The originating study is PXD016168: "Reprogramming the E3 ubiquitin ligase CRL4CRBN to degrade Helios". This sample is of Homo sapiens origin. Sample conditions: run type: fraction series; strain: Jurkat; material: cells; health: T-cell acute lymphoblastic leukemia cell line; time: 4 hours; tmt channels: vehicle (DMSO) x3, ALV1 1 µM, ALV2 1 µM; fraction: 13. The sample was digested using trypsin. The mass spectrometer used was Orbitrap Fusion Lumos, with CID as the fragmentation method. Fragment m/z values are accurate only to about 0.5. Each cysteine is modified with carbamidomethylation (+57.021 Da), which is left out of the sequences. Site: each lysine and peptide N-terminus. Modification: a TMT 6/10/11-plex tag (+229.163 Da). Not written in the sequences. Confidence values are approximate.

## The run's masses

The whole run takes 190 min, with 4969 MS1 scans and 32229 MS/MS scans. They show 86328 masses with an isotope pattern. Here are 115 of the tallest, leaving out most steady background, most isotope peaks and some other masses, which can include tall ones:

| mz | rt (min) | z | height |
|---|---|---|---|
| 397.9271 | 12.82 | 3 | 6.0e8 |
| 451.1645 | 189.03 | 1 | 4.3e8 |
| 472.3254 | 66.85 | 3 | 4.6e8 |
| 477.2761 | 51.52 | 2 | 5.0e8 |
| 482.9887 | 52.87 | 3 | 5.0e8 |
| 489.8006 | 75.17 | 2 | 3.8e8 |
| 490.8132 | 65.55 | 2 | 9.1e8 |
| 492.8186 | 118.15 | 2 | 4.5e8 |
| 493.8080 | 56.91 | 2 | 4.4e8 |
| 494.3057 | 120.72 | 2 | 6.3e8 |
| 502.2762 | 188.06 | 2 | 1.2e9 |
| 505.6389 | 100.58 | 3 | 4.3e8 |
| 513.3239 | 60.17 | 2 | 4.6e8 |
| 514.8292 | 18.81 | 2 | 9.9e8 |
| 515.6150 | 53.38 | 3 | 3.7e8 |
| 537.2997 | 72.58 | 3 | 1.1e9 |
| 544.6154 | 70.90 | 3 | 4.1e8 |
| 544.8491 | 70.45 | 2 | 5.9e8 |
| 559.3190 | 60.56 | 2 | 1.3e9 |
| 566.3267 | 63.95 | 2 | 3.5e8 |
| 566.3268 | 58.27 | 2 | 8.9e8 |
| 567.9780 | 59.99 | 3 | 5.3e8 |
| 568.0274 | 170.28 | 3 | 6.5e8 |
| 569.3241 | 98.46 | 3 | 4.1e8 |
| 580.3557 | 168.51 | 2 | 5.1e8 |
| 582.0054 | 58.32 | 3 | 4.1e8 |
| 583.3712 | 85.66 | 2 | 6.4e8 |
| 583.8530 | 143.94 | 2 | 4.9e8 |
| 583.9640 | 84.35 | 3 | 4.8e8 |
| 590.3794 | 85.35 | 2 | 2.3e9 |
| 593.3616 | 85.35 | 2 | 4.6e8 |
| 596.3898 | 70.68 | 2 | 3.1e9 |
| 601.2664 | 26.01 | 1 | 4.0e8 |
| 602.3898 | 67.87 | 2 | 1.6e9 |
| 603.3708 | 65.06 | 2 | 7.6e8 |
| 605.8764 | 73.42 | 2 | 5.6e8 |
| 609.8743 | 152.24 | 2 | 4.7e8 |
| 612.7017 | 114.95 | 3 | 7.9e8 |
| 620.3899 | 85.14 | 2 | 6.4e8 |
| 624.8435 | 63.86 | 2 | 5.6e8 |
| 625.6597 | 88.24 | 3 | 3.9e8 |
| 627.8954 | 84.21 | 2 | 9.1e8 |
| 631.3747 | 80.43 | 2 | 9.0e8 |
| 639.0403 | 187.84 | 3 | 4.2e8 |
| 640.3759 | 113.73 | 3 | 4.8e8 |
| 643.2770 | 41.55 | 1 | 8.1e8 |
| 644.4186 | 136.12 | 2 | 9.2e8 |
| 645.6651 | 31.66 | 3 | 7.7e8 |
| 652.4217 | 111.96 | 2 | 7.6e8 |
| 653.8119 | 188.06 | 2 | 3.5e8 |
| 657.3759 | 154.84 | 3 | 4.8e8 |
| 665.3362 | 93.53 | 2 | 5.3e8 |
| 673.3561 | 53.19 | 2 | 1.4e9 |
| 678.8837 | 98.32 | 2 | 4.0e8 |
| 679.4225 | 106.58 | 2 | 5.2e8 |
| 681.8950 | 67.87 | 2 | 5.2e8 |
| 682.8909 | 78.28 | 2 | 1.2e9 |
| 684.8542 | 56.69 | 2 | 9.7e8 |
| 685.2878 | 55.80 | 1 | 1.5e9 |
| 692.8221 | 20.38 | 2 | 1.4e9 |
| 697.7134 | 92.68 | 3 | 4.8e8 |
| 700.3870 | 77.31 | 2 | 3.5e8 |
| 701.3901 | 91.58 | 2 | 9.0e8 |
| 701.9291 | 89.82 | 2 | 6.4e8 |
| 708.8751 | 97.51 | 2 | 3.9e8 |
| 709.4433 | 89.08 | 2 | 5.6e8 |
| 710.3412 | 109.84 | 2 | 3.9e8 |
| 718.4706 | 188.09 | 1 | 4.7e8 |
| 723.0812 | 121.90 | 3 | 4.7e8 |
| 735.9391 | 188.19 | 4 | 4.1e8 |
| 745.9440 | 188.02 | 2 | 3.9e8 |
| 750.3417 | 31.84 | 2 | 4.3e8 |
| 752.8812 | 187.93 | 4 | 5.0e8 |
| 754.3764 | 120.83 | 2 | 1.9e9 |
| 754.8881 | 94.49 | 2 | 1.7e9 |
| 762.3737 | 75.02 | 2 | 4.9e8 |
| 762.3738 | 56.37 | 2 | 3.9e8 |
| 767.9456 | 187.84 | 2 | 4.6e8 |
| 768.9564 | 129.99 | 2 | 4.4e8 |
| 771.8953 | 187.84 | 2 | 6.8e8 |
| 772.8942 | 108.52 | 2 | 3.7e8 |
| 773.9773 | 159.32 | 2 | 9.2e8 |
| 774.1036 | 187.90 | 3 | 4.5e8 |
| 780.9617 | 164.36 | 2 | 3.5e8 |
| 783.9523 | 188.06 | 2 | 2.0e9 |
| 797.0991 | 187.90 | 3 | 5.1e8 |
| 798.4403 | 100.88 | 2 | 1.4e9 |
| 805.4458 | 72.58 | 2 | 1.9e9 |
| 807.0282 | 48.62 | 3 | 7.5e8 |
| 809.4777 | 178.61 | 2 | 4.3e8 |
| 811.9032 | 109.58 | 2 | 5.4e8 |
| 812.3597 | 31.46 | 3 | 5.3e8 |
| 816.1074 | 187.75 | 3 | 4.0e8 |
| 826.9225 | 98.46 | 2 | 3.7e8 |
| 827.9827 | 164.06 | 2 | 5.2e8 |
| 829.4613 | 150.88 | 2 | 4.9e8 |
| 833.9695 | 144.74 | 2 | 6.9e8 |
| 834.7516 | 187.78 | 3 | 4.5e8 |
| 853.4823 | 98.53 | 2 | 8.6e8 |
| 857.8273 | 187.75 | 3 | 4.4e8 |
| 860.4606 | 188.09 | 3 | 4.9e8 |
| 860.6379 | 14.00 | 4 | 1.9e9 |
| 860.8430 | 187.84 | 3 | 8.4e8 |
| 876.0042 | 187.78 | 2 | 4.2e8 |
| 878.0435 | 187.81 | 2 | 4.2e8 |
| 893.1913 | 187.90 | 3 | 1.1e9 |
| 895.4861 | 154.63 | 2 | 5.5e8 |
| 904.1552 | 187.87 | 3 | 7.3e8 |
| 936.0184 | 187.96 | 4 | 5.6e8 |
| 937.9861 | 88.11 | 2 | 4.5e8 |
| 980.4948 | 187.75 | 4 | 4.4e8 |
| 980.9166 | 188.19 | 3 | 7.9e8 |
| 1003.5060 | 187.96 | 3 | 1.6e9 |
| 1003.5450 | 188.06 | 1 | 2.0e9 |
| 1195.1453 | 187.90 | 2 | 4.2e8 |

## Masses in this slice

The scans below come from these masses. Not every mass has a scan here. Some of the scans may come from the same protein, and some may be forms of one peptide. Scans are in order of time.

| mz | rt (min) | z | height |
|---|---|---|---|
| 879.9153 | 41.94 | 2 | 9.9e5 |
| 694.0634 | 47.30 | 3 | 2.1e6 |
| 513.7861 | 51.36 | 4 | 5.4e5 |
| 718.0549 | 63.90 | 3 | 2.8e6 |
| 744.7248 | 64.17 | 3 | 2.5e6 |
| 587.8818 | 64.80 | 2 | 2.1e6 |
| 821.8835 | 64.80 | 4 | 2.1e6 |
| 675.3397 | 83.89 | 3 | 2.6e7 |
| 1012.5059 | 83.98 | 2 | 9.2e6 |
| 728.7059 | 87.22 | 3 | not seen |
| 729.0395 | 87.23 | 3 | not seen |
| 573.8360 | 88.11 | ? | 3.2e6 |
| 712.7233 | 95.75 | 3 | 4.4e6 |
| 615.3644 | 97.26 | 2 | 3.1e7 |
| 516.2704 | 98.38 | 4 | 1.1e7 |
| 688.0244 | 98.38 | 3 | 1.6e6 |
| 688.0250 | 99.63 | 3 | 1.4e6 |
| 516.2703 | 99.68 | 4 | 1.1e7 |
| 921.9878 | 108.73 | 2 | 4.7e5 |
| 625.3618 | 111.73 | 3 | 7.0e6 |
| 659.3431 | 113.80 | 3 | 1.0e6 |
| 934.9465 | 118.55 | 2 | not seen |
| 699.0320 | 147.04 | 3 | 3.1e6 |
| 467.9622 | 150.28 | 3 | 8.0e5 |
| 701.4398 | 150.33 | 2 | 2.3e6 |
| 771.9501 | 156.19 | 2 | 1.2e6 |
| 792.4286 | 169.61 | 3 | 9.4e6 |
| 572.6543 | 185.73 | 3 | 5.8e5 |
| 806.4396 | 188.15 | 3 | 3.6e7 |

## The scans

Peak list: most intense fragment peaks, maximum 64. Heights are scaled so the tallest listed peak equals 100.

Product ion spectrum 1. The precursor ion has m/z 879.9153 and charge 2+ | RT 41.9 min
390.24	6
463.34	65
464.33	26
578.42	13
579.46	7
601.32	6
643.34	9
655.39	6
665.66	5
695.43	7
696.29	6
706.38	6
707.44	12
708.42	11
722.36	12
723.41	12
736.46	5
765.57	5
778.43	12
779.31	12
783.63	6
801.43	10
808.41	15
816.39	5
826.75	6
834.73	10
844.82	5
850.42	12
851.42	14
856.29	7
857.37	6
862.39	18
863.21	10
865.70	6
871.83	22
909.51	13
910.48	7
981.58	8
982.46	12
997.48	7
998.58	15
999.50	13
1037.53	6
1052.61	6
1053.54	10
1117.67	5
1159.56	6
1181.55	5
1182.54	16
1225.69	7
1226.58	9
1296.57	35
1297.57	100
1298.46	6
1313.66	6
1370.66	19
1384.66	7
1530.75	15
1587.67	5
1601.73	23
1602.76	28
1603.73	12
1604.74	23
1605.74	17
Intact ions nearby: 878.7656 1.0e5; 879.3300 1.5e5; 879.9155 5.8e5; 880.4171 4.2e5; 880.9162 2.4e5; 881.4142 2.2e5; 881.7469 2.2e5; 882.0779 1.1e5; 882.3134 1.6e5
Candidate sequences: {"CGSGMQMAEDSK": "confident, 99%"}
From: Neuroepithelial cell-transforming gene 1 protein (NET1, Q7Z628)
Marked peaks: b1+ at 390.24, y2+ at 463.34, y2+ isotope at 464.33, y3+ at 578.42, y3+ isotope at 579.46, y4+ at 707.44, b5+ at 722.36, y5+ at 778.43, b6+ at 850.42, y6+ at 909.51, y6+ isotope at 910.48, b7+ at 981.58, y7+ at 1037.53, b8+ at 1052.61, b9+ at 1181.55, y9+ at 1225.69, b10+ at 1296.57

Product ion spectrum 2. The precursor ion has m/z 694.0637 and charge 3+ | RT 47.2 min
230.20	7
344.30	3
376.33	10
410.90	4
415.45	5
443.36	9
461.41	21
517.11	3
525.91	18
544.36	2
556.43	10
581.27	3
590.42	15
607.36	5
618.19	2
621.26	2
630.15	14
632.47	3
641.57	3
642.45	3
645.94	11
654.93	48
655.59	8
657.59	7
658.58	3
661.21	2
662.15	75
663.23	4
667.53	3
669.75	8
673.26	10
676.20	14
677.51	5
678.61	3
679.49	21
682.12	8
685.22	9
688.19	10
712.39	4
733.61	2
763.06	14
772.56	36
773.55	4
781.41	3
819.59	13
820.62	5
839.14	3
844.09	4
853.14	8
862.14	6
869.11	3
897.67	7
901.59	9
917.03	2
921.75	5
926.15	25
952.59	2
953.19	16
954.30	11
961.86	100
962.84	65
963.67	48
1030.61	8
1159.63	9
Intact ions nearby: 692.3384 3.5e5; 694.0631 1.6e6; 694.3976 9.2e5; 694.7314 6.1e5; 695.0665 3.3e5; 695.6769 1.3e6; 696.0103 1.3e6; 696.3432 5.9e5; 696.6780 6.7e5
Candidate sequences: {"GGVITDEEETSKK": "confident, 99%"}
From: DNA polymerase epsilon catalytic subunit A (POLE, Q07864)
Marked peaks: b2+ at 344.30, y1+ at 376.33, y3++ at 410.90, b3+ at 443.36, y4++ at 461.41, y5++ at 525.91, b4+ at 556.43, y6++ at 590.42, y7-H2O++ at 645.94, y7++ at 654.93, b5+ at 657.59, b5+ isotope at 658.58, p-H2O+++ at 688.19, y8++ at 712.39, y2+ at 733.61, y9++ at 763.06, b6+ at 772.56, b6+ isotope at 773.55, y10++ at 819.59, b12++ at 853.14, y11++ at 869.11, y12++ at 897.67, b7+ at 901.59, y4+ at 921.75, b8+ at 1030.61, b9+ at 1159.63

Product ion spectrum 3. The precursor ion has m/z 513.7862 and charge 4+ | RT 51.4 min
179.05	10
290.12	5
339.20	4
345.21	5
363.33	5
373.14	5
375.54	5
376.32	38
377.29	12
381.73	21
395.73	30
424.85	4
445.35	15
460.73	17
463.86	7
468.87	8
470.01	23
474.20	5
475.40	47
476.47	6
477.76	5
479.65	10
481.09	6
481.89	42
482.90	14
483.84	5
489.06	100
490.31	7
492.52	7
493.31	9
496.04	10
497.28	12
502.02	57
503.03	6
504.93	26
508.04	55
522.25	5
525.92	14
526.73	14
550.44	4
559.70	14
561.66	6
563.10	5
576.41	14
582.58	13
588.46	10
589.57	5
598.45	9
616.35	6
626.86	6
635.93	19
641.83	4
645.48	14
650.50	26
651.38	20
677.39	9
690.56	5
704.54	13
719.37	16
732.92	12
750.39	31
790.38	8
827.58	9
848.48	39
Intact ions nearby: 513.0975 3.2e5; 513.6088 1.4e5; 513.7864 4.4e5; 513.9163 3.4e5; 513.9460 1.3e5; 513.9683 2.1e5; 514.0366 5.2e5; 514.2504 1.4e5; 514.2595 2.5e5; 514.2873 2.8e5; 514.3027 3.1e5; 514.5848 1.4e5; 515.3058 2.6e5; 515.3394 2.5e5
Candidate sequences: {"VWTHCQTQHGIVK": "confident, 99%"}
From: Zinc finger and BTB domain-containing protein 21 (ZBTB21, Q9ULJ3)
Marked peaks: y1+ at 376.32, y2+ at 475.40, y2+ isotope at 476.47, b10+++ at 489.06, b2-H2O+ or y7-H2O++ at 497.28, y3+ at 588.46, y3+ isotope at 589.57, b3-H2O+ at 598.45, b3+ at 616.35, b8++ at 635.93, y4+ at 645.48, y9++ at 650.50, b9++ at 704.54, y10++ at 719.37, b10++ at 732.92

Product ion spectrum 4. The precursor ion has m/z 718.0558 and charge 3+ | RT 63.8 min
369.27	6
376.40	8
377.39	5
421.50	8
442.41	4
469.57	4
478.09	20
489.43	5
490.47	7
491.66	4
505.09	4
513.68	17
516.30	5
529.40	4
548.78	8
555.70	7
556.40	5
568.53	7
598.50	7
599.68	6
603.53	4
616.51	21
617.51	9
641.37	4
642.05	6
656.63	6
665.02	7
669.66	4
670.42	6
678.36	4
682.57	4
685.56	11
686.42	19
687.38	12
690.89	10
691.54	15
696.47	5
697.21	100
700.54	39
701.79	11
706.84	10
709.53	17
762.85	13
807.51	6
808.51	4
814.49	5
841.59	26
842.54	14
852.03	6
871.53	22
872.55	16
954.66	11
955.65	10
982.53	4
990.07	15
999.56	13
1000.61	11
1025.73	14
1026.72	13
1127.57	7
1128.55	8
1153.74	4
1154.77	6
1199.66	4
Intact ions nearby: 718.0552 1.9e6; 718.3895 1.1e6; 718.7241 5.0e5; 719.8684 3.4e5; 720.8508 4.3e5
Candidate sequences: {"VLSSPQLAQQGQGLM(ox)GHR": "confident, 99%"}
From: Histone-lysine N-methyltransferase 2D (KMT2D, O14686)
Marked peaks: y3+ at 369.27, b2+ at 442.41, b7++ at 478.09, y4+ at 516.30, b3+ at 529.40, b4-H2O+ at 598.50, b4+ at 616.51, b4+ isotope at 617.51, y12++ at 656.63, a5+ at 685.56, y6+ at 686.42, b13++ at 762.85, y7+ at 814.49, b6+ at 841.59, b6+ isotope at 842.54, y8+ at 871.53, b7+ at 954.66, y9-NH3+ at 982.53, y9+ at 999.56, b8+ at 1025.73, y10+ at 1127.57, b9+ at 1153.74

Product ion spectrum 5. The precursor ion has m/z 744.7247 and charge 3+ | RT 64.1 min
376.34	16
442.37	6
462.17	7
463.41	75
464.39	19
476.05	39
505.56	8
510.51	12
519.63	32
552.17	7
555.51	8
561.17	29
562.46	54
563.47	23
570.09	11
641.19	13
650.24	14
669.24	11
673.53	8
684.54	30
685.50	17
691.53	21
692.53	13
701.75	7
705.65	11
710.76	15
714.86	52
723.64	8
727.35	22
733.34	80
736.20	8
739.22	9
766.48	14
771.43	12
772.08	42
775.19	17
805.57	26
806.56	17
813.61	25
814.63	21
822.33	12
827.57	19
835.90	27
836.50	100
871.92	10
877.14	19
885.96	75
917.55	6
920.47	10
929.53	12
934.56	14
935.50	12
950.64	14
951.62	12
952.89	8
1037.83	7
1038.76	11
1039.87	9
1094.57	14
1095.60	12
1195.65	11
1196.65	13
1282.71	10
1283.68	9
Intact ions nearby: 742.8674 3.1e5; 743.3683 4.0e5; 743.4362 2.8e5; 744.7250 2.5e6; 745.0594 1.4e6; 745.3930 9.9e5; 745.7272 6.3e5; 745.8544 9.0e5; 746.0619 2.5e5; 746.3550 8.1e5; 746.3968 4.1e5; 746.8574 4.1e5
Candidate sequences: {"VILEEHSTCENEVSK": "confident, 99%"}
From: Intron Large complex component GCFC2 (GCFC2, P16383)
Marked peaks: y1+ at 376.34, b2+ at 442.37, y2+ at 463.41, y2+ isotope at 464.39, b6++ at 476.05, b7-H2O++ at 510.51, b7++ at 519.63, b3+ at 555.51, y3+ at 562.46, y3+ isotope at 563.47, b8++ at 570.09, b9++ at 650.24, y4-H2O+ at 673.53, b4+ at 684.54, b4+ isotope at 685.50, y4+ at 691.53, y4+ isotope at 692.53, b10-H2O++ at 705.65, y10++ at 710.76, b11++ at 771.43, y11++ at 775.19, y5+ at 805.57, y5+ isotope at 806.56, b5+ at 813.61, b12++ at 835.90, y6-NH3+ at 917.55, y6+ at 934.56, b6+ at 950.64, y14++ at 952.89, b7+ at 1037.83, y7+ at 1094.57, y8+ at 1195.65, y9+ at 1282.71, y9+ isotope at 1283.68

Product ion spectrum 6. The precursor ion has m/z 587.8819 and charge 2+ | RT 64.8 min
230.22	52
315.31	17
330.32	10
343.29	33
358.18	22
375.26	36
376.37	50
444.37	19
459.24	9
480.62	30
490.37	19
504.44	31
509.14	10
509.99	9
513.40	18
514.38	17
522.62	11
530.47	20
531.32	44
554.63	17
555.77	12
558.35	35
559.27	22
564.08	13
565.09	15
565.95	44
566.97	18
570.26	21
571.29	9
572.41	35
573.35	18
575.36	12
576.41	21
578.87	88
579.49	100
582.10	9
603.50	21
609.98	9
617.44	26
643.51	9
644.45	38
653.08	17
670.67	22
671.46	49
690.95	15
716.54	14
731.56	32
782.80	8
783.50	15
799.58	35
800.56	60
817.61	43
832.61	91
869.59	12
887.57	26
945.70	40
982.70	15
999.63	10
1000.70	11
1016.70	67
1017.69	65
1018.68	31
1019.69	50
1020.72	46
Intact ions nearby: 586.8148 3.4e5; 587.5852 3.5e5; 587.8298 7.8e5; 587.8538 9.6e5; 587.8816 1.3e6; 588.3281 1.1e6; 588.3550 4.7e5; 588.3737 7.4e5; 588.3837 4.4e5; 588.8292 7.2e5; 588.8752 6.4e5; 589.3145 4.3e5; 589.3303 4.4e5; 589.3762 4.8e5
Candidate sequences: none found

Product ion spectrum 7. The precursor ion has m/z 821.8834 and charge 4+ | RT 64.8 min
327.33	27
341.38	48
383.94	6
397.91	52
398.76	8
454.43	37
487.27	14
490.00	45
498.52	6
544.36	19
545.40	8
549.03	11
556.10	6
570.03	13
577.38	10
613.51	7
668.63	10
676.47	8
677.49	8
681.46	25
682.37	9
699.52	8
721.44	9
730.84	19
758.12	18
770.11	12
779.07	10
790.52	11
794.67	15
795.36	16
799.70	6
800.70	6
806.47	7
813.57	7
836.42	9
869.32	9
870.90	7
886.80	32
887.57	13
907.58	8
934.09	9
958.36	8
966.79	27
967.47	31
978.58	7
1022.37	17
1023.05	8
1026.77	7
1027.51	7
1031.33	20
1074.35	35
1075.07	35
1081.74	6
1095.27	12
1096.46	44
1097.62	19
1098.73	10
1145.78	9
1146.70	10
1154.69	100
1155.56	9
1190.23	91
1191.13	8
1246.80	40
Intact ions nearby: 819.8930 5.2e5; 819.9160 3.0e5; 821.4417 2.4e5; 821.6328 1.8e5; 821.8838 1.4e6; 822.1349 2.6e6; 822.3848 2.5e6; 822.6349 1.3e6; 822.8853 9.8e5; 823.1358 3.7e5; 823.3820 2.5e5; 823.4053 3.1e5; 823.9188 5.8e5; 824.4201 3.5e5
Candidate sequences: {"GAEGHLLACSQCSQCYHPYCVNSK": "confident, 99%"}
From: Histone-lysine N-methyltransferase 2D (KMT2D, O14686)
Marked peaks: b5++ at 341.38, b6++ at 397.91, b7++ at 454.43, b3+ at 487.27, b8++ at 490.00, b4+ at 544.36, b4+ isotope at 545.40, y7++ at 549.03, b9++ at 570.03, y3+ at 577.38, b10++ at 613.51, y4+ at 676.47, b11++ at 677.49, b5+ at 681.46, b5+ isotope at 682.37, y10++ at 779.07, b6+ at 794.67, y5+ at 836.42, y12++ at 886.80, b7+ at 907.58, y13++ at 966.79, b8+ at 978.58, b16++ at 1026.77, y15++ at 1074.35, b17++ at 1095.27, y7+ at 1096.46, y7+ isotope at 1097.62

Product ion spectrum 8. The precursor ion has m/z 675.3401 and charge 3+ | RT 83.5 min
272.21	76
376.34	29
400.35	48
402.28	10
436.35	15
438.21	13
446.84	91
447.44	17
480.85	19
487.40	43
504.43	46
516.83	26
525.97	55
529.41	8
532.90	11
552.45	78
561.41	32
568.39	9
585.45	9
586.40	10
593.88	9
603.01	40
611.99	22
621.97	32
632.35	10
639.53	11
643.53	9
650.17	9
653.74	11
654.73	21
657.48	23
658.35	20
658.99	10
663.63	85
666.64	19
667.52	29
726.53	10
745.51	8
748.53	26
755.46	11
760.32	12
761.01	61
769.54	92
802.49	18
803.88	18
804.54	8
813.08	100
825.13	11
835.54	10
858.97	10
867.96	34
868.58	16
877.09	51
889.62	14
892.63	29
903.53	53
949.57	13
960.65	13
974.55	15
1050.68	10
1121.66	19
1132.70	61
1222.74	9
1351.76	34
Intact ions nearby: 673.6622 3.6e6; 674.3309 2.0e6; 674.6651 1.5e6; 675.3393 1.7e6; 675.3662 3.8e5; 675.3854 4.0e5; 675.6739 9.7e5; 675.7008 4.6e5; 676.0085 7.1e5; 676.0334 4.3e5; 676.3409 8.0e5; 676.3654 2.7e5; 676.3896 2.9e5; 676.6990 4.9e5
Candidate sequences: {"LNAGYSNTATEWSQPR": "confident, 99%"}
From: WD repeat and HMG-box DNA-binding protein 1 (WDHD1, O75717)
Marked peaks: y2+ at 272.21, y3+ at 400.35, y4+ at 487.40, b8-H2O++ at 516.83, b8++ at 525.97, y9-H2O++ at 529.41, b9-H2O++ at 552.45, b9++ at 561.41, b4-NH3+ at 568.39, b4+ at 585.45, y10-H2O++ at 586.40, b10-H2O++ at 603.01, b10++ at 611.99, b11-H2O++ at 667.52, b5+ at 748.53, b12++ at 769.54, y6+ at 802.49, b13++ at 813.08, b6+ at 835.54, b14-H2O++ at 867.96, b14++ at 877.09, y7+ at 903.53, b7+ at 949.57, y8+ at 974.55, b8+ at 1050.68, b9+ at 1121.66, b10+ at 1222.74, b11+ at 1351.76

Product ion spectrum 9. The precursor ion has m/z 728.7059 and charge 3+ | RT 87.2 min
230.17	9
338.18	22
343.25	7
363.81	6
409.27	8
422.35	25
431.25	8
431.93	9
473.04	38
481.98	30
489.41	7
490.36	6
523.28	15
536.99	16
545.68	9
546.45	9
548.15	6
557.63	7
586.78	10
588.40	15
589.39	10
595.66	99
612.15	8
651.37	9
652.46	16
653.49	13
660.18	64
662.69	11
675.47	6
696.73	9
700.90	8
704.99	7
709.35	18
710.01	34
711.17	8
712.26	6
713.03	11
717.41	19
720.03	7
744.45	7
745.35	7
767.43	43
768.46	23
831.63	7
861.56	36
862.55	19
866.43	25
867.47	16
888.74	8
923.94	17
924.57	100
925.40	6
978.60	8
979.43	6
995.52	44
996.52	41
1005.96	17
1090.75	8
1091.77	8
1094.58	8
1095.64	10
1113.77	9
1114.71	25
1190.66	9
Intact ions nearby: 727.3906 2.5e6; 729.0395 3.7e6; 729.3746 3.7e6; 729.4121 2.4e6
Candidate sequences: {"ASTVSSVTQVEVDENAYR": "confident, 99%"}
From: Neuroepithelial cell-transforming gene 1 protein (NET1, Q7Z628)
Marked peaks: y2+ at 338.18, y3+ at 409.27, b8++ at 481.98, b3+ at 489.41, y4+ at 523.28, b9-H2O++ at 536.99, y9++ at 548.15, b4+ at 588.40, b10++ at 595.66, y10++ at 612.15, y5+ at 652.46, b11++ at 660.18, y11++ at 662.69, b5+ at 675.47, b12++ at 709.35, b6-H2O+ at 744.45, y6+ at 767.43, y6+ isotope at 768.46, b14++ at 831.63, b7+ at 861.56, b7+ isotope at 862.55, y7+ at 866.43, y7+ isotope at 867.47, b15++ at 888.74, b16++ at 923.94, y8+ at 995.52, b17++ at 1005.96, b9+ at 1090.75, y9+ at 1094.58

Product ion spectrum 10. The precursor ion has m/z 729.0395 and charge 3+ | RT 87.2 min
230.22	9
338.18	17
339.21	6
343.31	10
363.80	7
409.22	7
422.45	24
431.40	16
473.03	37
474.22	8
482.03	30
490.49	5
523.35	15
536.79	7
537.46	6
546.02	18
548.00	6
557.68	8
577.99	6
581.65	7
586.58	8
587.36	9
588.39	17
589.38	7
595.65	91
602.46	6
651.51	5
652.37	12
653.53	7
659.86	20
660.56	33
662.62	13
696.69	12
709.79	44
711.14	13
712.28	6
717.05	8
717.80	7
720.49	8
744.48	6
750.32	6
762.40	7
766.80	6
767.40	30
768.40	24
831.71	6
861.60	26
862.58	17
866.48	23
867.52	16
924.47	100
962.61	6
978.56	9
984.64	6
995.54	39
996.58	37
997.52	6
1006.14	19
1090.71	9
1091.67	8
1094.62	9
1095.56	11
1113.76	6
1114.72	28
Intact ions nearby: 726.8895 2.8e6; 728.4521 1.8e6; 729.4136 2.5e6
Candidate sequences: {"ASTVSSVTQVEVDENAYR selected as M+1": "confident, 98%"}
From: Neuroepithelial cell-transforming gene 1 protein (NET1, Q7Z628)
Marked peaks: y2+ at 338.18, y3+ at 409.22, b7++ at 431.40, b8++ at 482.03, y4+ at 523.35, b9++ at 546.02, y9++ at 548.00, b10-H2O++ at 586.58, b4+ at 588.39, b4+ isotope at 589.38, b10++ at 595.65, y5+ at 652.37, b11++ at 659.86, y11++ at 662.62, b12++ at 709.79, b6-H2O+ at 744.48, y6-NH3+ at 750.32, b6+ at 762.40, y6+ at 767.40, b14++ at 831.71, b7+ at 861.60, b7+ isotope at 862.58, y7+ at 866.48, y7+ isotope at 867.52, b8+ at 962.61, y8-NH3+ at 978.56, y8+ at 995.54, b9+ at 1090.71, y9+ at 1094.62

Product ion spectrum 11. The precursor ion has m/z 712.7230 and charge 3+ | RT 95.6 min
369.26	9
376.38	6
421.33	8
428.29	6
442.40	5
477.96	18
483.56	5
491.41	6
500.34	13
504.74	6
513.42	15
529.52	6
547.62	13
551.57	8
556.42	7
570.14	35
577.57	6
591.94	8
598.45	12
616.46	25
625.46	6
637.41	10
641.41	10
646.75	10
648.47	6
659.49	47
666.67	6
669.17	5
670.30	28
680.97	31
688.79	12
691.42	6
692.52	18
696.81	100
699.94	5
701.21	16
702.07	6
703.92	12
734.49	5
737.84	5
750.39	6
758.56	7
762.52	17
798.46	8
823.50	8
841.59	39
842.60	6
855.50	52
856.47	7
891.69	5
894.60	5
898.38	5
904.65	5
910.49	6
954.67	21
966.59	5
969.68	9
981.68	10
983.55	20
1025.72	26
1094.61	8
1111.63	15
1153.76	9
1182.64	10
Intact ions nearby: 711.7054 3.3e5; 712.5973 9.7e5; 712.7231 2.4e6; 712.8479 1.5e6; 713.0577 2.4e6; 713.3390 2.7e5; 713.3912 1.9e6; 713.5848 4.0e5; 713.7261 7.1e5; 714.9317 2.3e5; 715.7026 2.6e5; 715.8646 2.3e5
Against scan 4, the neutral mass is about 16.00 Da lighter. The peaks in common include that scan's b4+, b6+, b7+, b7++, b8+, b9+, b13++ and y3+. Moved by the same mass: scan 4's y4+ to 500.34, y7+ to 798.46, y8+ to 855.50, y9+ to 983.55, y10+ to 1111.63.
Candidate sequences: {"VLSSPQLAQQGQGLMGHR": "confident, 99%"}
From: Histone-lysine N-methyltransferase 2D (KMT2D, O14686)
Marked peaks: y3+ at 369.26, b6++ at 421.33, y8++ at 428.29, b2+ at 442.40, b7++ at 477.96, y4+ at 500.34, b8++ at 513.42, b3+ at 529.52, y10++ at 556.42, b9++ at 577.57, y11++ at 591.94, b4-H2O+ at 598.45, b4+ at 616.46, b10++ at 641.41, y12++ at 648.47, y6+ or b11++ at 670.30, b13++ at 762.52, y7+ at 798.46, b6-H2O+ at 823.50, b6+ at 841.59, b6+ isotope at 842.60, y8+ at 855.50, y8+ isotope at 856.47, b7+ at 954.67, b17++ at 981.68, y9+ at 983.55, b8+ at 1025.72, y10-NH3+ at 1094.61, y10+ at 1111.63, b9+ at 1153.76, y11+ at 1182.64

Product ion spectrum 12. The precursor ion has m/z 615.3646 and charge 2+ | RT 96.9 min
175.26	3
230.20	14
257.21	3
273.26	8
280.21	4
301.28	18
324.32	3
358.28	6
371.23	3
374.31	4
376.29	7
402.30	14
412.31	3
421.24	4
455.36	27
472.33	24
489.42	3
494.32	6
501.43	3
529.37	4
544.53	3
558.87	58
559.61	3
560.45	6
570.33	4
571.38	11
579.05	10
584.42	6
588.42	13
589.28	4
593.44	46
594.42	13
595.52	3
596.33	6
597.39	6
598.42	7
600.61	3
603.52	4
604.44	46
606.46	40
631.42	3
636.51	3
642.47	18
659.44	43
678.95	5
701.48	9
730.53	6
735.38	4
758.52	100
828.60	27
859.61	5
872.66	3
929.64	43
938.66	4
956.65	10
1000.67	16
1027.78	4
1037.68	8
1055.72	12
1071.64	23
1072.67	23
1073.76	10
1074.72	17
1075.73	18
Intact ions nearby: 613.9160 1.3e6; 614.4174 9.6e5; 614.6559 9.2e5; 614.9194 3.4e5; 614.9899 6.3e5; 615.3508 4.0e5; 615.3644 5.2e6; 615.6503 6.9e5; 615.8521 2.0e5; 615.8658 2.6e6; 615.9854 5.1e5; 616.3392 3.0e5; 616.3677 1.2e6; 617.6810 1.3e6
Candidate sequences: {"ATWAVPTVR": "confident, 99%"}
From: Integrator complex assembly factor BRAT1 (BRAT1, Q6PJG6)
Marked peaks: y1+ at 175.26, y2-NH3+ at 257.21, a1+ at 273.26, b1+ at 301.28, y3-NH3+ at 358.28, a2+ at 374.31, b2+ at 402.30, y4-NH3+ at 455.36, y4+ at 472.33, a3+ at 560.45, b3-H2O+ at 570.33, y5+ at 571.38, b3+ at 588.42, b3+ isotope at 589.28, p-H2O++ at 606.46, a4+ at 631.42, y6+ at 642.47, b4+ at 659.44, a5+ at 730.53, b5+ at 758.52, y7+ at 828.60, y8+ at 929.64, b7-H2O+ at 938.66, b7+ at 956.65, a8+ at 1027.78, b8-H2O+ at 1037.68, b8+ at 1055.72

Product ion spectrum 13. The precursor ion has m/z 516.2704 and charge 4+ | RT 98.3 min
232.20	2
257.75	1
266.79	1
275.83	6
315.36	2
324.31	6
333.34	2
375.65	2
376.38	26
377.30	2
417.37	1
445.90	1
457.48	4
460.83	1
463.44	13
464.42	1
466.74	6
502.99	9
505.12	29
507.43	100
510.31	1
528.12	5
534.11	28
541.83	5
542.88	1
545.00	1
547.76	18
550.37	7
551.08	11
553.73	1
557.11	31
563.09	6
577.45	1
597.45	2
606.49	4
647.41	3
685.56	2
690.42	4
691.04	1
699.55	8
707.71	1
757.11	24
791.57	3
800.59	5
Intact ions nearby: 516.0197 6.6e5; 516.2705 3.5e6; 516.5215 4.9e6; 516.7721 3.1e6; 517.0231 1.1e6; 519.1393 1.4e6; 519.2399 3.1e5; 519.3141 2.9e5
Candidate sequences: {"LHCLHFSSWDSSK": "confident, 99%"}
From: WD repeat and HMG-box DNA-binding protein 1 (WDHD1, O75717)
Marked peaks: y3++ at 275.83, y1+ at 376.38, y2+ at 463.44, y2+ isotope at 464.42, b10+++ or y7-NH3++ at 505.12, b11+++ at 534.11, y3+ at 550.37, b12-H2O+++ at 557.11, b8++ at 606.49, y4-H2O+ at 647.41, b9-H2O++ at 690.42, b9++ at 699.55, b10++ at 757.11, b11-H2O++ at 791.57, b11++ at 800.59

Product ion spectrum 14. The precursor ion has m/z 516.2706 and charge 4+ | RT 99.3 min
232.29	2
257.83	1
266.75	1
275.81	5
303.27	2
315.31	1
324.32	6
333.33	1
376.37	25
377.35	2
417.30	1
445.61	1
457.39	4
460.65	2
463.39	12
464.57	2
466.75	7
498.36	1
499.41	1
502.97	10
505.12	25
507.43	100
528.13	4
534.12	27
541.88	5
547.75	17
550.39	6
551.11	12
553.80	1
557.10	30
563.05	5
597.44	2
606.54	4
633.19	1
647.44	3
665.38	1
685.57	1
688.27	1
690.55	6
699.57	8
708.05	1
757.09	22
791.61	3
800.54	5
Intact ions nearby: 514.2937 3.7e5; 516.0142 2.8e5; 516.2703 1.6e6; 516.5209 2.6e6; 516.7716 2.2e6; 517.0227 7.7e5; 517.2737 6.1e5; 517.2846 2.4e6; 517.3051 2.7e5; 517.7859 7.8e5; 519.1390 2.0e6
Same precursor as scan 13. Shared peaks include that scan's b9++, b10++, b11++, b11+++, y1+, y2+, y3+ and y3++.
Candidate sequences: {"LHCLHFSSWDSSK": "confident, 99%"}
From: WD repeat and HMG-box DNA-binding protein 1 (WDHD1, O75717)
Marked peaks: y2++ at 232.29, y3++ at 275.81, y1+ at 376.37, y2+ at 463.39, y2+ isotope at 464.57, b10+++ or y7-NH3++ at 505.12, b11+++ at 534.12, y3+ at 550.39, b12-H2O+++ at 557.10, b8-H2O++ at 597.44, b8++ at 606.54, y4-H2O+ at 647.44, b9-H2O++ at 690.55, b9++ at 699.57, b10++ at 757.09, b11++ at 800.54

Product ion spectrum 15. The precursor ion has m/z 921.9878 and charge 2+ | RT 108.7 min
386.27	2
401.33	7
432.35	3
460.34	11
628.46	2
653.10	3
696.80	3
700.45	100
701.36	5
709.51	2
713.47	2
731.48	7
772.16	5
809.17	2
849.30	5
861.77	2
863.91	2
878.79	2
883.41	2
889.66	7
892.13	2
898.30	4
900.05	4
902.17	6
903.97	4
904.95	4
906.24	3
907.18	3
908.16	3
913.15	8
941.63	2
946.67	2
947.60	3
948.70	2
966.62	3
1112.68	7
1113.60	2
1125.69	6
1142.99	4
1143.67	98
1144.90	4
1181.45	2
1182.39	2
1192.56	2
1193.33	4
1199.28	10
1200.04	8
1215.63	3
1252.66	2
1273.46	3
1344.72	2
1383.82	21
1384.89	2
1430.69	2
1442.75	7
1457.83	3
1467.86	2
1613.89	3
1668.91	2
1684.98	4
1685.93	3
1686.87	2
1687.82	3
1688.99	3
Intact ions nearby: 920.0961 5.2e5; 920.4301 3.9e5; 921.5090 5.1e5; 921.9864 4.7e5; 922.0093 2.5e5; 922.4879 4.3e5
Candidate sequences: {"TEPSSPLSDPSDIIR": "confident, 99%"}
From: Zinc finger and BTB domain-containing protein 21 (ZBTB21, Q9ULJ3)
Marked peaks: y3+ at 401.33, a2+ at 432.35, b2+ at 460.34, y6+ at 700.45, y6+ isotope at 701.36, b5-H2O+ at 713.47, b5+ at 731.48, p-H2O++ at 913.15, b7+ at 941.63, y10+ at 1112.68, y10+ isotope at 1113.60, b9-H2O+ at 1125.69, b9+ at 1143.67, y13+ at 1383.82, y13+ isotope at 1384.89, b12+ at 1442.75, b14+ at 1668.91

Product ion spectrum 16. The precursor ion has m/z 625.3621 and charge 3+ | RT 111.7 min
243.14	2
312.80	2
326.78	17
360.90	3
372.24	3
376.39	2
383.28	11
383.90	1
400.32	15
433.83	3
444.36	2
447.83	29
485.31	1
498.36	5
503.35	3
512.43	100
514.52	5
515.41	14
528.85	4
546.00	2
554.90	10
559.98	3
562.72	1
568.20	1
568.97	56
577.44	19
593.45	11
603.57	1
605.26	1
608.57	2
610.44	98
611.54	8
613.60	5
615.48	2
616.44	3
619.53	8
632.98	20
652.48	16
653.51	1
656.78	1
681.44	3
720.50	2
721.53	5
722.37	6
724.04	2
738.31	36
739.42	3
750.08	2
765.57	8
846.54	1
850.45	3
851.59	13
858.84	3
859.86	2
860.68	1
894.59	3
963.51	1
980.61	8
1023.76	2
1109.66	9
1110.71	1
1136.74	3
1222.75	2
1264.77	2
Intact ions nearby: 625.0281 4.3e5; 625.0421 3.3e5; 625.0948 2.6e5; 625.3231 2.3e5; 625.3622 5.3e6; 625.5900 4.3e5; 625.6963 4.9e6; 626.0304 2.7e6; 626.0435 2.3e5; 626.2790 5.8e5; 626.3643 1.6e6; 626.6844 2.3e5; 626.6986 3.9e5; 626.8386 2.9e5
Candidate sequences: {"TLAHLEELQPLPQR": "confident, 99%"}
From: Integrator complex assembly factor BRAT1 (BRAT1, Q6PJG6)
Marked peaks: b4++ at 326.78, y3-NH3+ or b5++ at 383.28, y3+ at 400.32, b2+ at 444.36, b6++ at 447.83, b7-H2O++ at 503.35, b7++ at 512.43, b3+ at 515.41, b8-H2O++ at 559.98, b8++ at 568.97, y5-NH3+ at 593.45, y5+ at 610.44, y5+ isotope at 611.54, p-H2O+++ at 619.53, b9++ at 632.98, b4+ at 652.48, b4+ isotope at 653.51, b10++ at 681.44, y6-NH3+ at 721.53, b11++ or y6+ at 738.31, b5+ at 765.57, b13++ at 850.45, y7+ at 851.59, b6+ at 894.59, y8+ at 980.61, y9+ at 1109.66, y9+ isotope at 1110.71, b8+ at 1136.74, y10+ at 1222.75, b9+ at 1264.77

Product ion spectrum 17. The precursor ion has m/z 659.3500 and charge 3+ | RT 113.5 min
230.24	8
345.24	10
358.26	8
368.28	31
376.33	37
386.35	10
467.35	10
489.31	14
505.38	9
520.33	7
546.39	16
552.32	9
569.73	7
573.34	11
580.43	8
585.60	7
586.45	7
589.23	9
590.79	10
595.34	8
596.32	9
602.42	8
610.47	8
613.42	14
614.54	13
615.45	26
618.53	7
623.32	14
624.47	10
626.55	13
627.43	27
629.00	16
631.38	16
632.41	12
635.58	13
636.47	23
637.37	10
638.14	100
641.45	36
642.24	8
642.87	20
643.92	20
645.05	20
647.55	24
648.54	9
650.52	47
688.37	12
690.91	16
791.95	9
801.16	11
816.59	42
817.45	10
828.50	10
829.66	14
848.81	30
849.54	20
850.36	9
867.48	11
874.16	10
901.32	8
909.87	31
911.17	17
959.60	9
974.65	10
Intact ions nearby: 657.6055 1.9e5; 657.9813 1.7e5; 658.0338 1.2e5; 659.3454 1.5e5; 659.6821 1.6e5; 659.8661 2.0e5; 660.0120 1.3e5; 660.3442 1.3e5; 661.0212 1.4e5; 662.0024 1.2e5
Candidate sequences: {"DDEINQQSQLAEK": "leaning, 70%"}
From: Kinesin heavy chain isoform 5C (KIF5C, O60282), if the peptide is right
Marked peaks: b1+ at 345.24, y1-H2O+ at 358.26, y1+ at 376.33, y2+ at 505.38, b8++ at 580.43, b3+ at 589.23, y9++ at 638.14, b12++ at 801.16, y12++ at 816.59

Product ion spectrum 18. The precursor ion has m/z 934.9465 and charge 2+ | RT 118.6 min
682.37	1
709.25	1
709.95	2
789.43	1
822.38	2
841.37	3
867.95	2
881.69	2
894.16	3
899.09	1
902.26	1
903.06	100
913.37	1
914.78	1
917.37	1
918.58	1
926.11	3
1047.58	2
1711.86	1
Candidate sequences: {"SGGGGLMEEMNAM(ox)LAR": "tentative, 45%", "SGGGGLMEEM(ox)NAMLAR": "doubtful, 15%"}
From: Vasodilator-stimulated phosphoprotein (VASP, P50552), if the peptide is right
Marked peaks, taking the likeliest candidate: b7+ at 789.43, y7+ at 822.38, b8+ at 918.58, p-H2O++ at 926.11, b9+ at 1047.58

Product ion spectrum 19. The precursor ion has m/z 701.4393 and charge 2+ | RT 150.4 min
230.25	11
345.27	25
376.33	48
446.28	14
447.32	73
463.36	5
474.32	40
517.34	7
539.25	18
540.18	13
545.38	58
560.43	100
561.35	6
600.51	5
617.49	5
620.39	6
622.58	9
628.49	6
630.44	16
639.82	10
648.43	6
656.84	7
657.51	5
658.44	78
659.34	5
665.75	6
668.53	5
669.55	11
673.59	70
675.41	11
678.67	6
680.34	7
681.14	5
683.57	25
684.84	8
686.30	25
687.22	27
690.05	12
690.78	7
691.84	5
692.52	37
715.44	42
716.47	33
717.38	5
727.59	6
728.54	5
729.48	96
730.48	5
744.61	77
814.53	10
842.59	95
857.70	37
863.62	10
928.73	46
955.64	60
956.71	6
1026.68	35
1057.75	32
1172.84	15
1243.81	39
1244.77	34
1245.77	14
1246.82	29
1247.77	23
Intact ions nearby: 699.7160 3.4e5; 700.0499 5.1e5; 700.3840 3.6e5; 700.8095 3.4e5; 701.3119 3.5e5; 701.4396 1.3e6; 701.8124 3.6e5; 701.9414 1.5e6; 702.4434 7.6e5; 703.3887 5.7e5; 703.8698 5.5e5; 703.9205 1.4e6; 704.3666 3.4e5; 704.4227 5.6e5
Candidate sequences: {"DEALAILAK": "confident, 99%"}
From: Small subunit processome component 20 homolog (UTP20, O75691)
Marked peaks: b1+ at 345.27, y1+ at 376.33, a2+ at 446.28, y2+ at 447.32, b2+ at 474.32, a3+ at 517.34, b3+ at 545.38, y3+ at 560.43, y3+ isotope at 561.35, a4+ at 630.44, b4+ at 658.44, b4+ isotope at 659.34, y4+ at 673.59, p-H2O++ at 692.52, y5-NH3+ at 727.59, b5+ at 729.48, b5+ isotope at 730.48, y5+ at 744.61, a6+ at 814.53, b6+ at 842.59, y6+ at 857.70, y7+ at 928.73, b7+ at 955.64, b7+ isotope at 956.71, b8+ at 1026.68, y8+ at 1057.75

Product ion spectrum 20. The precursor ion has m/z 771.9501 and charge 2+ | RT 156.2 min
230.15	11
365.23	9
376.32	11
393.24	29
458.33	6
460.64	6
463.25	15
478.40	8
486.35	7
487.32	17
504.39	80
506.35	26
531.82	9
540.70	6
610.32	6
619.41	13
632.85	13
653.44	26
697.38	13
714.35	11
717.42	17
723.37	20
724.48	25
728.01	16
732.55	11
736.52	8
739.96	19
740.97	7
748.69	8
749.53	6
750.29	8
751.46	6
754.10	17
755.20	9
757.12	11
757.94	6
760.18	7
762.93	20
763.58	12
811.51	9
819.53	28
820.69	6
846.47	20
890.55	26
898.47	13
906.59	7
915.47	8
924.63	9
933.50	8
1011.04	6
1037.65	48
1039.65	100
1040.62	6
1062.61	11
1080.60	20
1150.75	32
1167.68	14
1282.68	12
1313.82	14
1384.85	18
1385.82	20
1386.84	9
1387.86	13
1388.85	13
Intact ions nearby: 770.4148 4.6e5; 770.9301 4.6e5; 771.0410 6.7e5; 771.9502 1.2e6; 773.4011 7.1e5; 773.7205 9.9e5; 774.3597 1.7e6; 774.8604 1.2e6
Candidate sequences: {"YIFASLDQK": "confident, 99%"}
From: A-kinase anchor protein 13 (AKAP13, Q12802)
Marked peaks: a1+ at 365.23, y1+ at 376.32, b1+ at 393.24, a2+ at 478.40, y2-H2O+ at 486.35, y2-NH3+ at 487.32, y2+ at 504.39, b2+ at 506.35, y3+ at 619.41, b3+ at 653.44, b4+ at 724.48, y4+ at 732.55, p-H2O++ at 762.93, b5+ at 811.51, y5+ at 819.53, y5+ isotope at 820.69, y6+ at 890.55, b6-H2O+ at 906.59, b6+ at 924.63, y7+ at 1037.65, b7+ at 1039.65, b7+ isotope at 1040.62, y8+ at 1150.75, b8+ at 1167.68

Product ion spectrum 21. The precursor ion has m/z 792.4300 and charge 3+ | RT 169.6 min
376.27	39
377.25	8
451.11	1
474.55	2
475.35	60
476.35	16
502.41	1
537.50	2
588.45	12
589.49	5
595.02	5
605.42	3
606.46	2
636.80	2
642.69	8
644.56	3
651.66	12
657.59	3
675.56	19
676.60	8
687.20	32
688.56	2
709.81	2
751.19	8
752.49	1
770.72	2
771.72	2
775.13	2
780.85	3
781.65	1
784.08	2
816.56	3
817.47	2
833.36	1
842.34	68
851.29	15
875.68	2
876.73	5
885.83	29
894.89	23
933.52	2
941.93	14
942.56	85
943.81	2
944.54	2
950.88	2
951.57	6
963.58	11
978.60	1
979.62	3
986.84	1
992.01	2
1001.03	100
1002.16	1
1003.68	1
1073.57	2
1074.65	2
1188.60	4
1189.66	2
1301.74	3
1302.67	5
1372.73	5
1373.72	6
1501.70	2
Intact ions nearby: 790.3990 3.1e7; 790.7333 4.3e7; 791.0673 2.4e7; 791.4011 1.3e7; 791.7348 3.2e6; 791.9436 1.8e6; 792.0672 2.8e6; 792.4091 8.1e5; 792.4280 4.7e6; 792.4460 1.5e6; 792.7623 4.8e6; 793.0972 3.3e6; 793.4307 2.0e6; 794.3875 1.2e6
Candidate sequences: {"DNEVEQEDLAQSLSLVK": "confident, 99%"}
From: A-kinase anchor protein 13 (AKAP13, Q12802)
Marked peaks: y1+ at 376.27, y1+ isotope at 377.25, y2+ at 475.35, y2+ isotope at 476.35, y3+ at 588.45, y3+ isotope at 589.49, b9++ or y10++ at 651.66, y4-H2O+ at 657.59, y4+ at 675.56, y4+ isotope at 676.60, b10++ or b4+ at 687.20, b11++ at 751.19, y12++ at 780.85, b5+ at 816.56, b5+ isotope at 817.47, b13-H2O++ at 842.34, b13++ at 851.29, y6+ at 875.68, y14++ or b14++ at 894.89, b15-H2O++ at 941.93, b7+ at 1073.57, y8+ at 1074.65, b8+ at 1188.60, b8+ isotope at 1189.66, b9+ at 1301.74, y10+ at 1302.67, b10+ at 1372.73

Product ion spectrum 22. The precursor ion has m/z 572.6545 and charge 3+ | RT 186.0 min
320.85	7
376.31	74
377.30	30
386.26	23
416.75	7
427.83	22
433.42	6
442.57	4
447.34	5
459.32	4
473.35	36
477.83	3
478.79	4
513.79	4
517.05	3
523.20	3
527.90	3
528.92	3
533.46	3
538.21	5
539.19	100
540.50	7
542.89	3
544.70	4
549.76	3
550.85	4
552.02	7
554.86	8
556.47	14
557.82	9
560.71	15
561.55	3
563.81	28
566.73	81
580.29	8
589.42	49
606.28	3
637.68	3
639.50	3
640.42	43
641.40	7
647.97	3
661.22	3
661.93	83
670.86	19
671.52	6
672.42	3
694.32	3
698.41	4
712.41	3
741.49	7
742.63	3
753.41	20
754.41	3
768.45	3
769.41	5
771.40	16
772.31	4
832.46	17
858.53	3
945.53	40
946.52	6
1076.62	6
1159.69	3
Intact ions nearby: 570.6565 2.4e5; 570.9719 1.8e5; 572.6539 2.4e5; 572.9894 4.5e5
Candidate sequences: {"ITLDCIMTYK": "confident, 99%"}
From: Small subunit processome component 20 homolog (UTP20, O75691)
Marked peaks: y1+ at 376.31, y4++ at 386.26, b5++ at 416.75, b6++ at 473.35, b7++ or y2+ at 539.19, p-H2O+++ at 566.73, b8++ at 589.42, y3+ at 640.42, y3+ isotope at 641.40, b9-H2O++ at 661.93, b9++ at 670.86, y4-H2O+ at 753.41, y4+ at 771.40, y4+ isotope at 772.31, b5+ at 832.46, b6+ at 945.53, b6+ isotope at 946.52, b7+ at 1076.62

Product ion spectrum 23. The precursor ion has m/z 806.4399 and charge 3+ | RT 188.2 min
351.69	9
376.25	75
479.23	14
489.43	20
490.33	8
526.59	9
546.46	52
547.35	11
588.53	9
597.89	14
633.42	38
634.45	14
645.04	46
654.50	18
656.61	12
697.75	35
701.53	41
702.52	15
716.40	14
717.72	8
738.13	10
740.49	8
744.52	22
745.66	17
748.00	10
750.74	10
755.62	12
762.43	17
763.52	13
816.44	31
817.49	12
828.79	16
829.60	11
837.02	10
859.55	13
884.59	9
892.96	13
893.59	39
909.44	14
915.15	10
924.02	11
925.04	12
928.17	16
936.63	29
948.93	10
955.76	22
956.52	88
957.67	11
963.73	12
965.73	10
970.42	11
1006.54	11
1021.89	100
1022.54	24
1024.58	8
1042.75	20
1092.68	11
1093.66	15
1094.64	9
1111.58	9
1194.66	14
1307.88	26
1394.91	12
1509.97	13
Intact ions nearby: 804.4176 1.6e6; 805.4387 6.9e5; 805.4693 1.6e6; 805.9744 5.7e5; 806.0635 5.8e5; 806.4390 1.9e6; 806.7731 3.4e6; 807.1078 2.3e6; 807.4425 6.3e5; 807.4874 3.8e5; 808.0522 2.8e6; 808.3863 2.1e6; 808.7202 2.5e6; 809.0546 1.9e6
Candidate sequences: {"LLCTVFETLSDFESGLK": "confident, 99%"}
From: Small subunit processome component 20 homolog (UTP20, O75691)
Marked peaks: y1+ at 376.25, y2+ at 489.43, y2+ isotope at 490.33, y3+ at 546.46, y3+ isotope at 547.35, y4+ at 633.42, y4+ isotope at 634.45, b9-H2O++ at 645.04, b10++ at 697.75, y5+ at 762.43, b5+ at 816.44, b5+ isotope at 817.49, y6+ at 909.44, b14++ at 936.63, y7-H2O+ at 1006.54, b16++ at 1021.89, y7+ at 1024.58, b7+ at 1092.68, y8+ at 1111.58

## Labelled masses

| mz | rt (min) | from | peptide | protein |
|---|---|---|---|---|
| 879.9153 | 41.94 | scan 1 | CGSGMQMAEDSK | NET1 |
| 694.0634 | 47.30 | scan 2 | GGVITDEEETSKK | POLE |
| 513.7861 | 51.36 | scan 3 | VWTHCQTQHGIVK | ZBTB21 |
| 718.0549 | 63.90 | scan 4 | VLSSPQLAQQGQGLM(ox)GHR | KMT2D |
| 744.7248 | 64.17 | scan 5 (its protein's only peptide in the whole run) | VILEEHSTCENEVSK | GCFC2 (rests on one peptide) |
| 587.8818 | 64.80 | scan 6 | no label | - |
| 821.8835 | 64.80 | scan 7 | GAEGHLLACSQCSQCYHPYCVNSK | KMT2D |
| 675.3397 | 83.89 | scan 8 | LNAGYSNTATEWSQPR | WDHD1 |
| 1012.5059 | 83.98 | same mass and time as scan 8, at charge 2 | LNAGYSNTATEWSQPR | WDHD1 |
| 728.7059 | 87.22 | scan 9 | ASTVSSVTQVEVDENAYR | NET1 |
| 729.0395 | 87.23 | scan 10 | ASTVSSVTQVEVDENAYR selected as M+1 | NET1 |
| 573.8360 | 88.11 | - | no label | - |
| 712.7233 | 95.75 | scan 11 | VLSSPQLAQQGQGLMGHR | KMT2D |
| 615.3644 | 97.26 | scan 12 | ATWAVPTVR | BRAT1 |
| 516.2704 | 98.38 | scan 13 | LHCLHFSSWDSSK | WDHD1 |
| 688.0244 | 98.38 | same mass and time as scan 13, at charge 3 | LHCLHFSSWDSSK | WDHD1 |
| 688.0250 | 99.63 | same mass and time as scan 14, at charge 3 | LHCLHFSSWDSSK | WDHD1 |
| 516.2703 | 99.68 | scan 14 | LHCLHFSSWDSSK | WDHD1 |
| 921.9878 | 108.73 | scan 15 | TEPSSPLSDPSDIIR | ZBTB21 |
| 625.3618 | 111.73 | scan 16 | TLAHLEELQPLPQR | BRAT1 |
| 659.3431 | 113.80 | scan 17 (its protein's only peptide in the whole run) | DDEINQQSQLAEK (uncertain) | KIF5C, if the peptide is right (rests on one peptide) |
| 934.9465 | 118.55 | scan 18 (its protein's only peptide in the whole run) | SGGGGLMEEMNAM(ox)LAR (only a guess) | VASP, if the peptide is right (rests on one peptide) |
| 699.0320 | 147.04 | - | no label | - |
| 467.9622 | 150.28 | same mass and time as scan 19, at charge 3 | DEALAILAK | UTP20 |
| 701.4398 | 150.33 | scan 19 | DEALAILAK | UTP20 |
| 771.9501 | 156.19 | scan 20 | YIFASLDQK | AKAP13 |
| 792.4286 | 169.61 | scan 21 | DNEVEQEDLAQSLSLVK | AKAP13 |
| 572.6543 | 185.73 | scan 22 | ITLDCIMTYK | UTP20 |
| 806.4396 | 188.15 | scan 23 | LLCTVFETLSDFESGLK | UTP20 |

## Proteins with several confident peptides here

- Scans 1, 9 and 10: 2 peptides of Neuroepithelial cell-transforming gene 1 protein (NET1, Q7Z628). These scans cover residues 538-567 of its 596 residues.
- Scans 3 and 15: 2 peptides of Zinc finger and BTB domain-containing protein 21 (ZBTB21, Q9ULJ3). These scans cover residues 431-445 and 590-602 of its 1066 residues.
- Scans 4, 7 and 11: 2 peptides of Histone-lysine N-methyltransferase 2D (KMT2D, O14686). These scans cover residues 1389-1412 and 3834-3851 of its 5537 residues.
- Scans 8, 13 and 14: 2 peptides of WD repeat and HMG-box DNA-binding protein 1 (WDHD1, O75717). These scans cover residues 511-523 and 841-856 of its 1129 residues.
- Scans 12 and 16: 2 peptides of Integrator complex assembly factor BRAT1 (BRAT1, Q6PJG6). These scans cover residues 112-120 and 368-381 of its 821 residues.
- Scans 19, 22 and 23: 3 peptides of Small subunit processome component 20 homolog (UTP20, O75691). These scans cover residues 440-448, 955-964 and 1409-1425 of its 2785 residues.
- Scans 20 and 21: 2 peptides of A-kinase anchor protein 13 (AKAP13, Q12802). These scans cover residues 2166-2182 and 2269-2277 of its 2813 residues.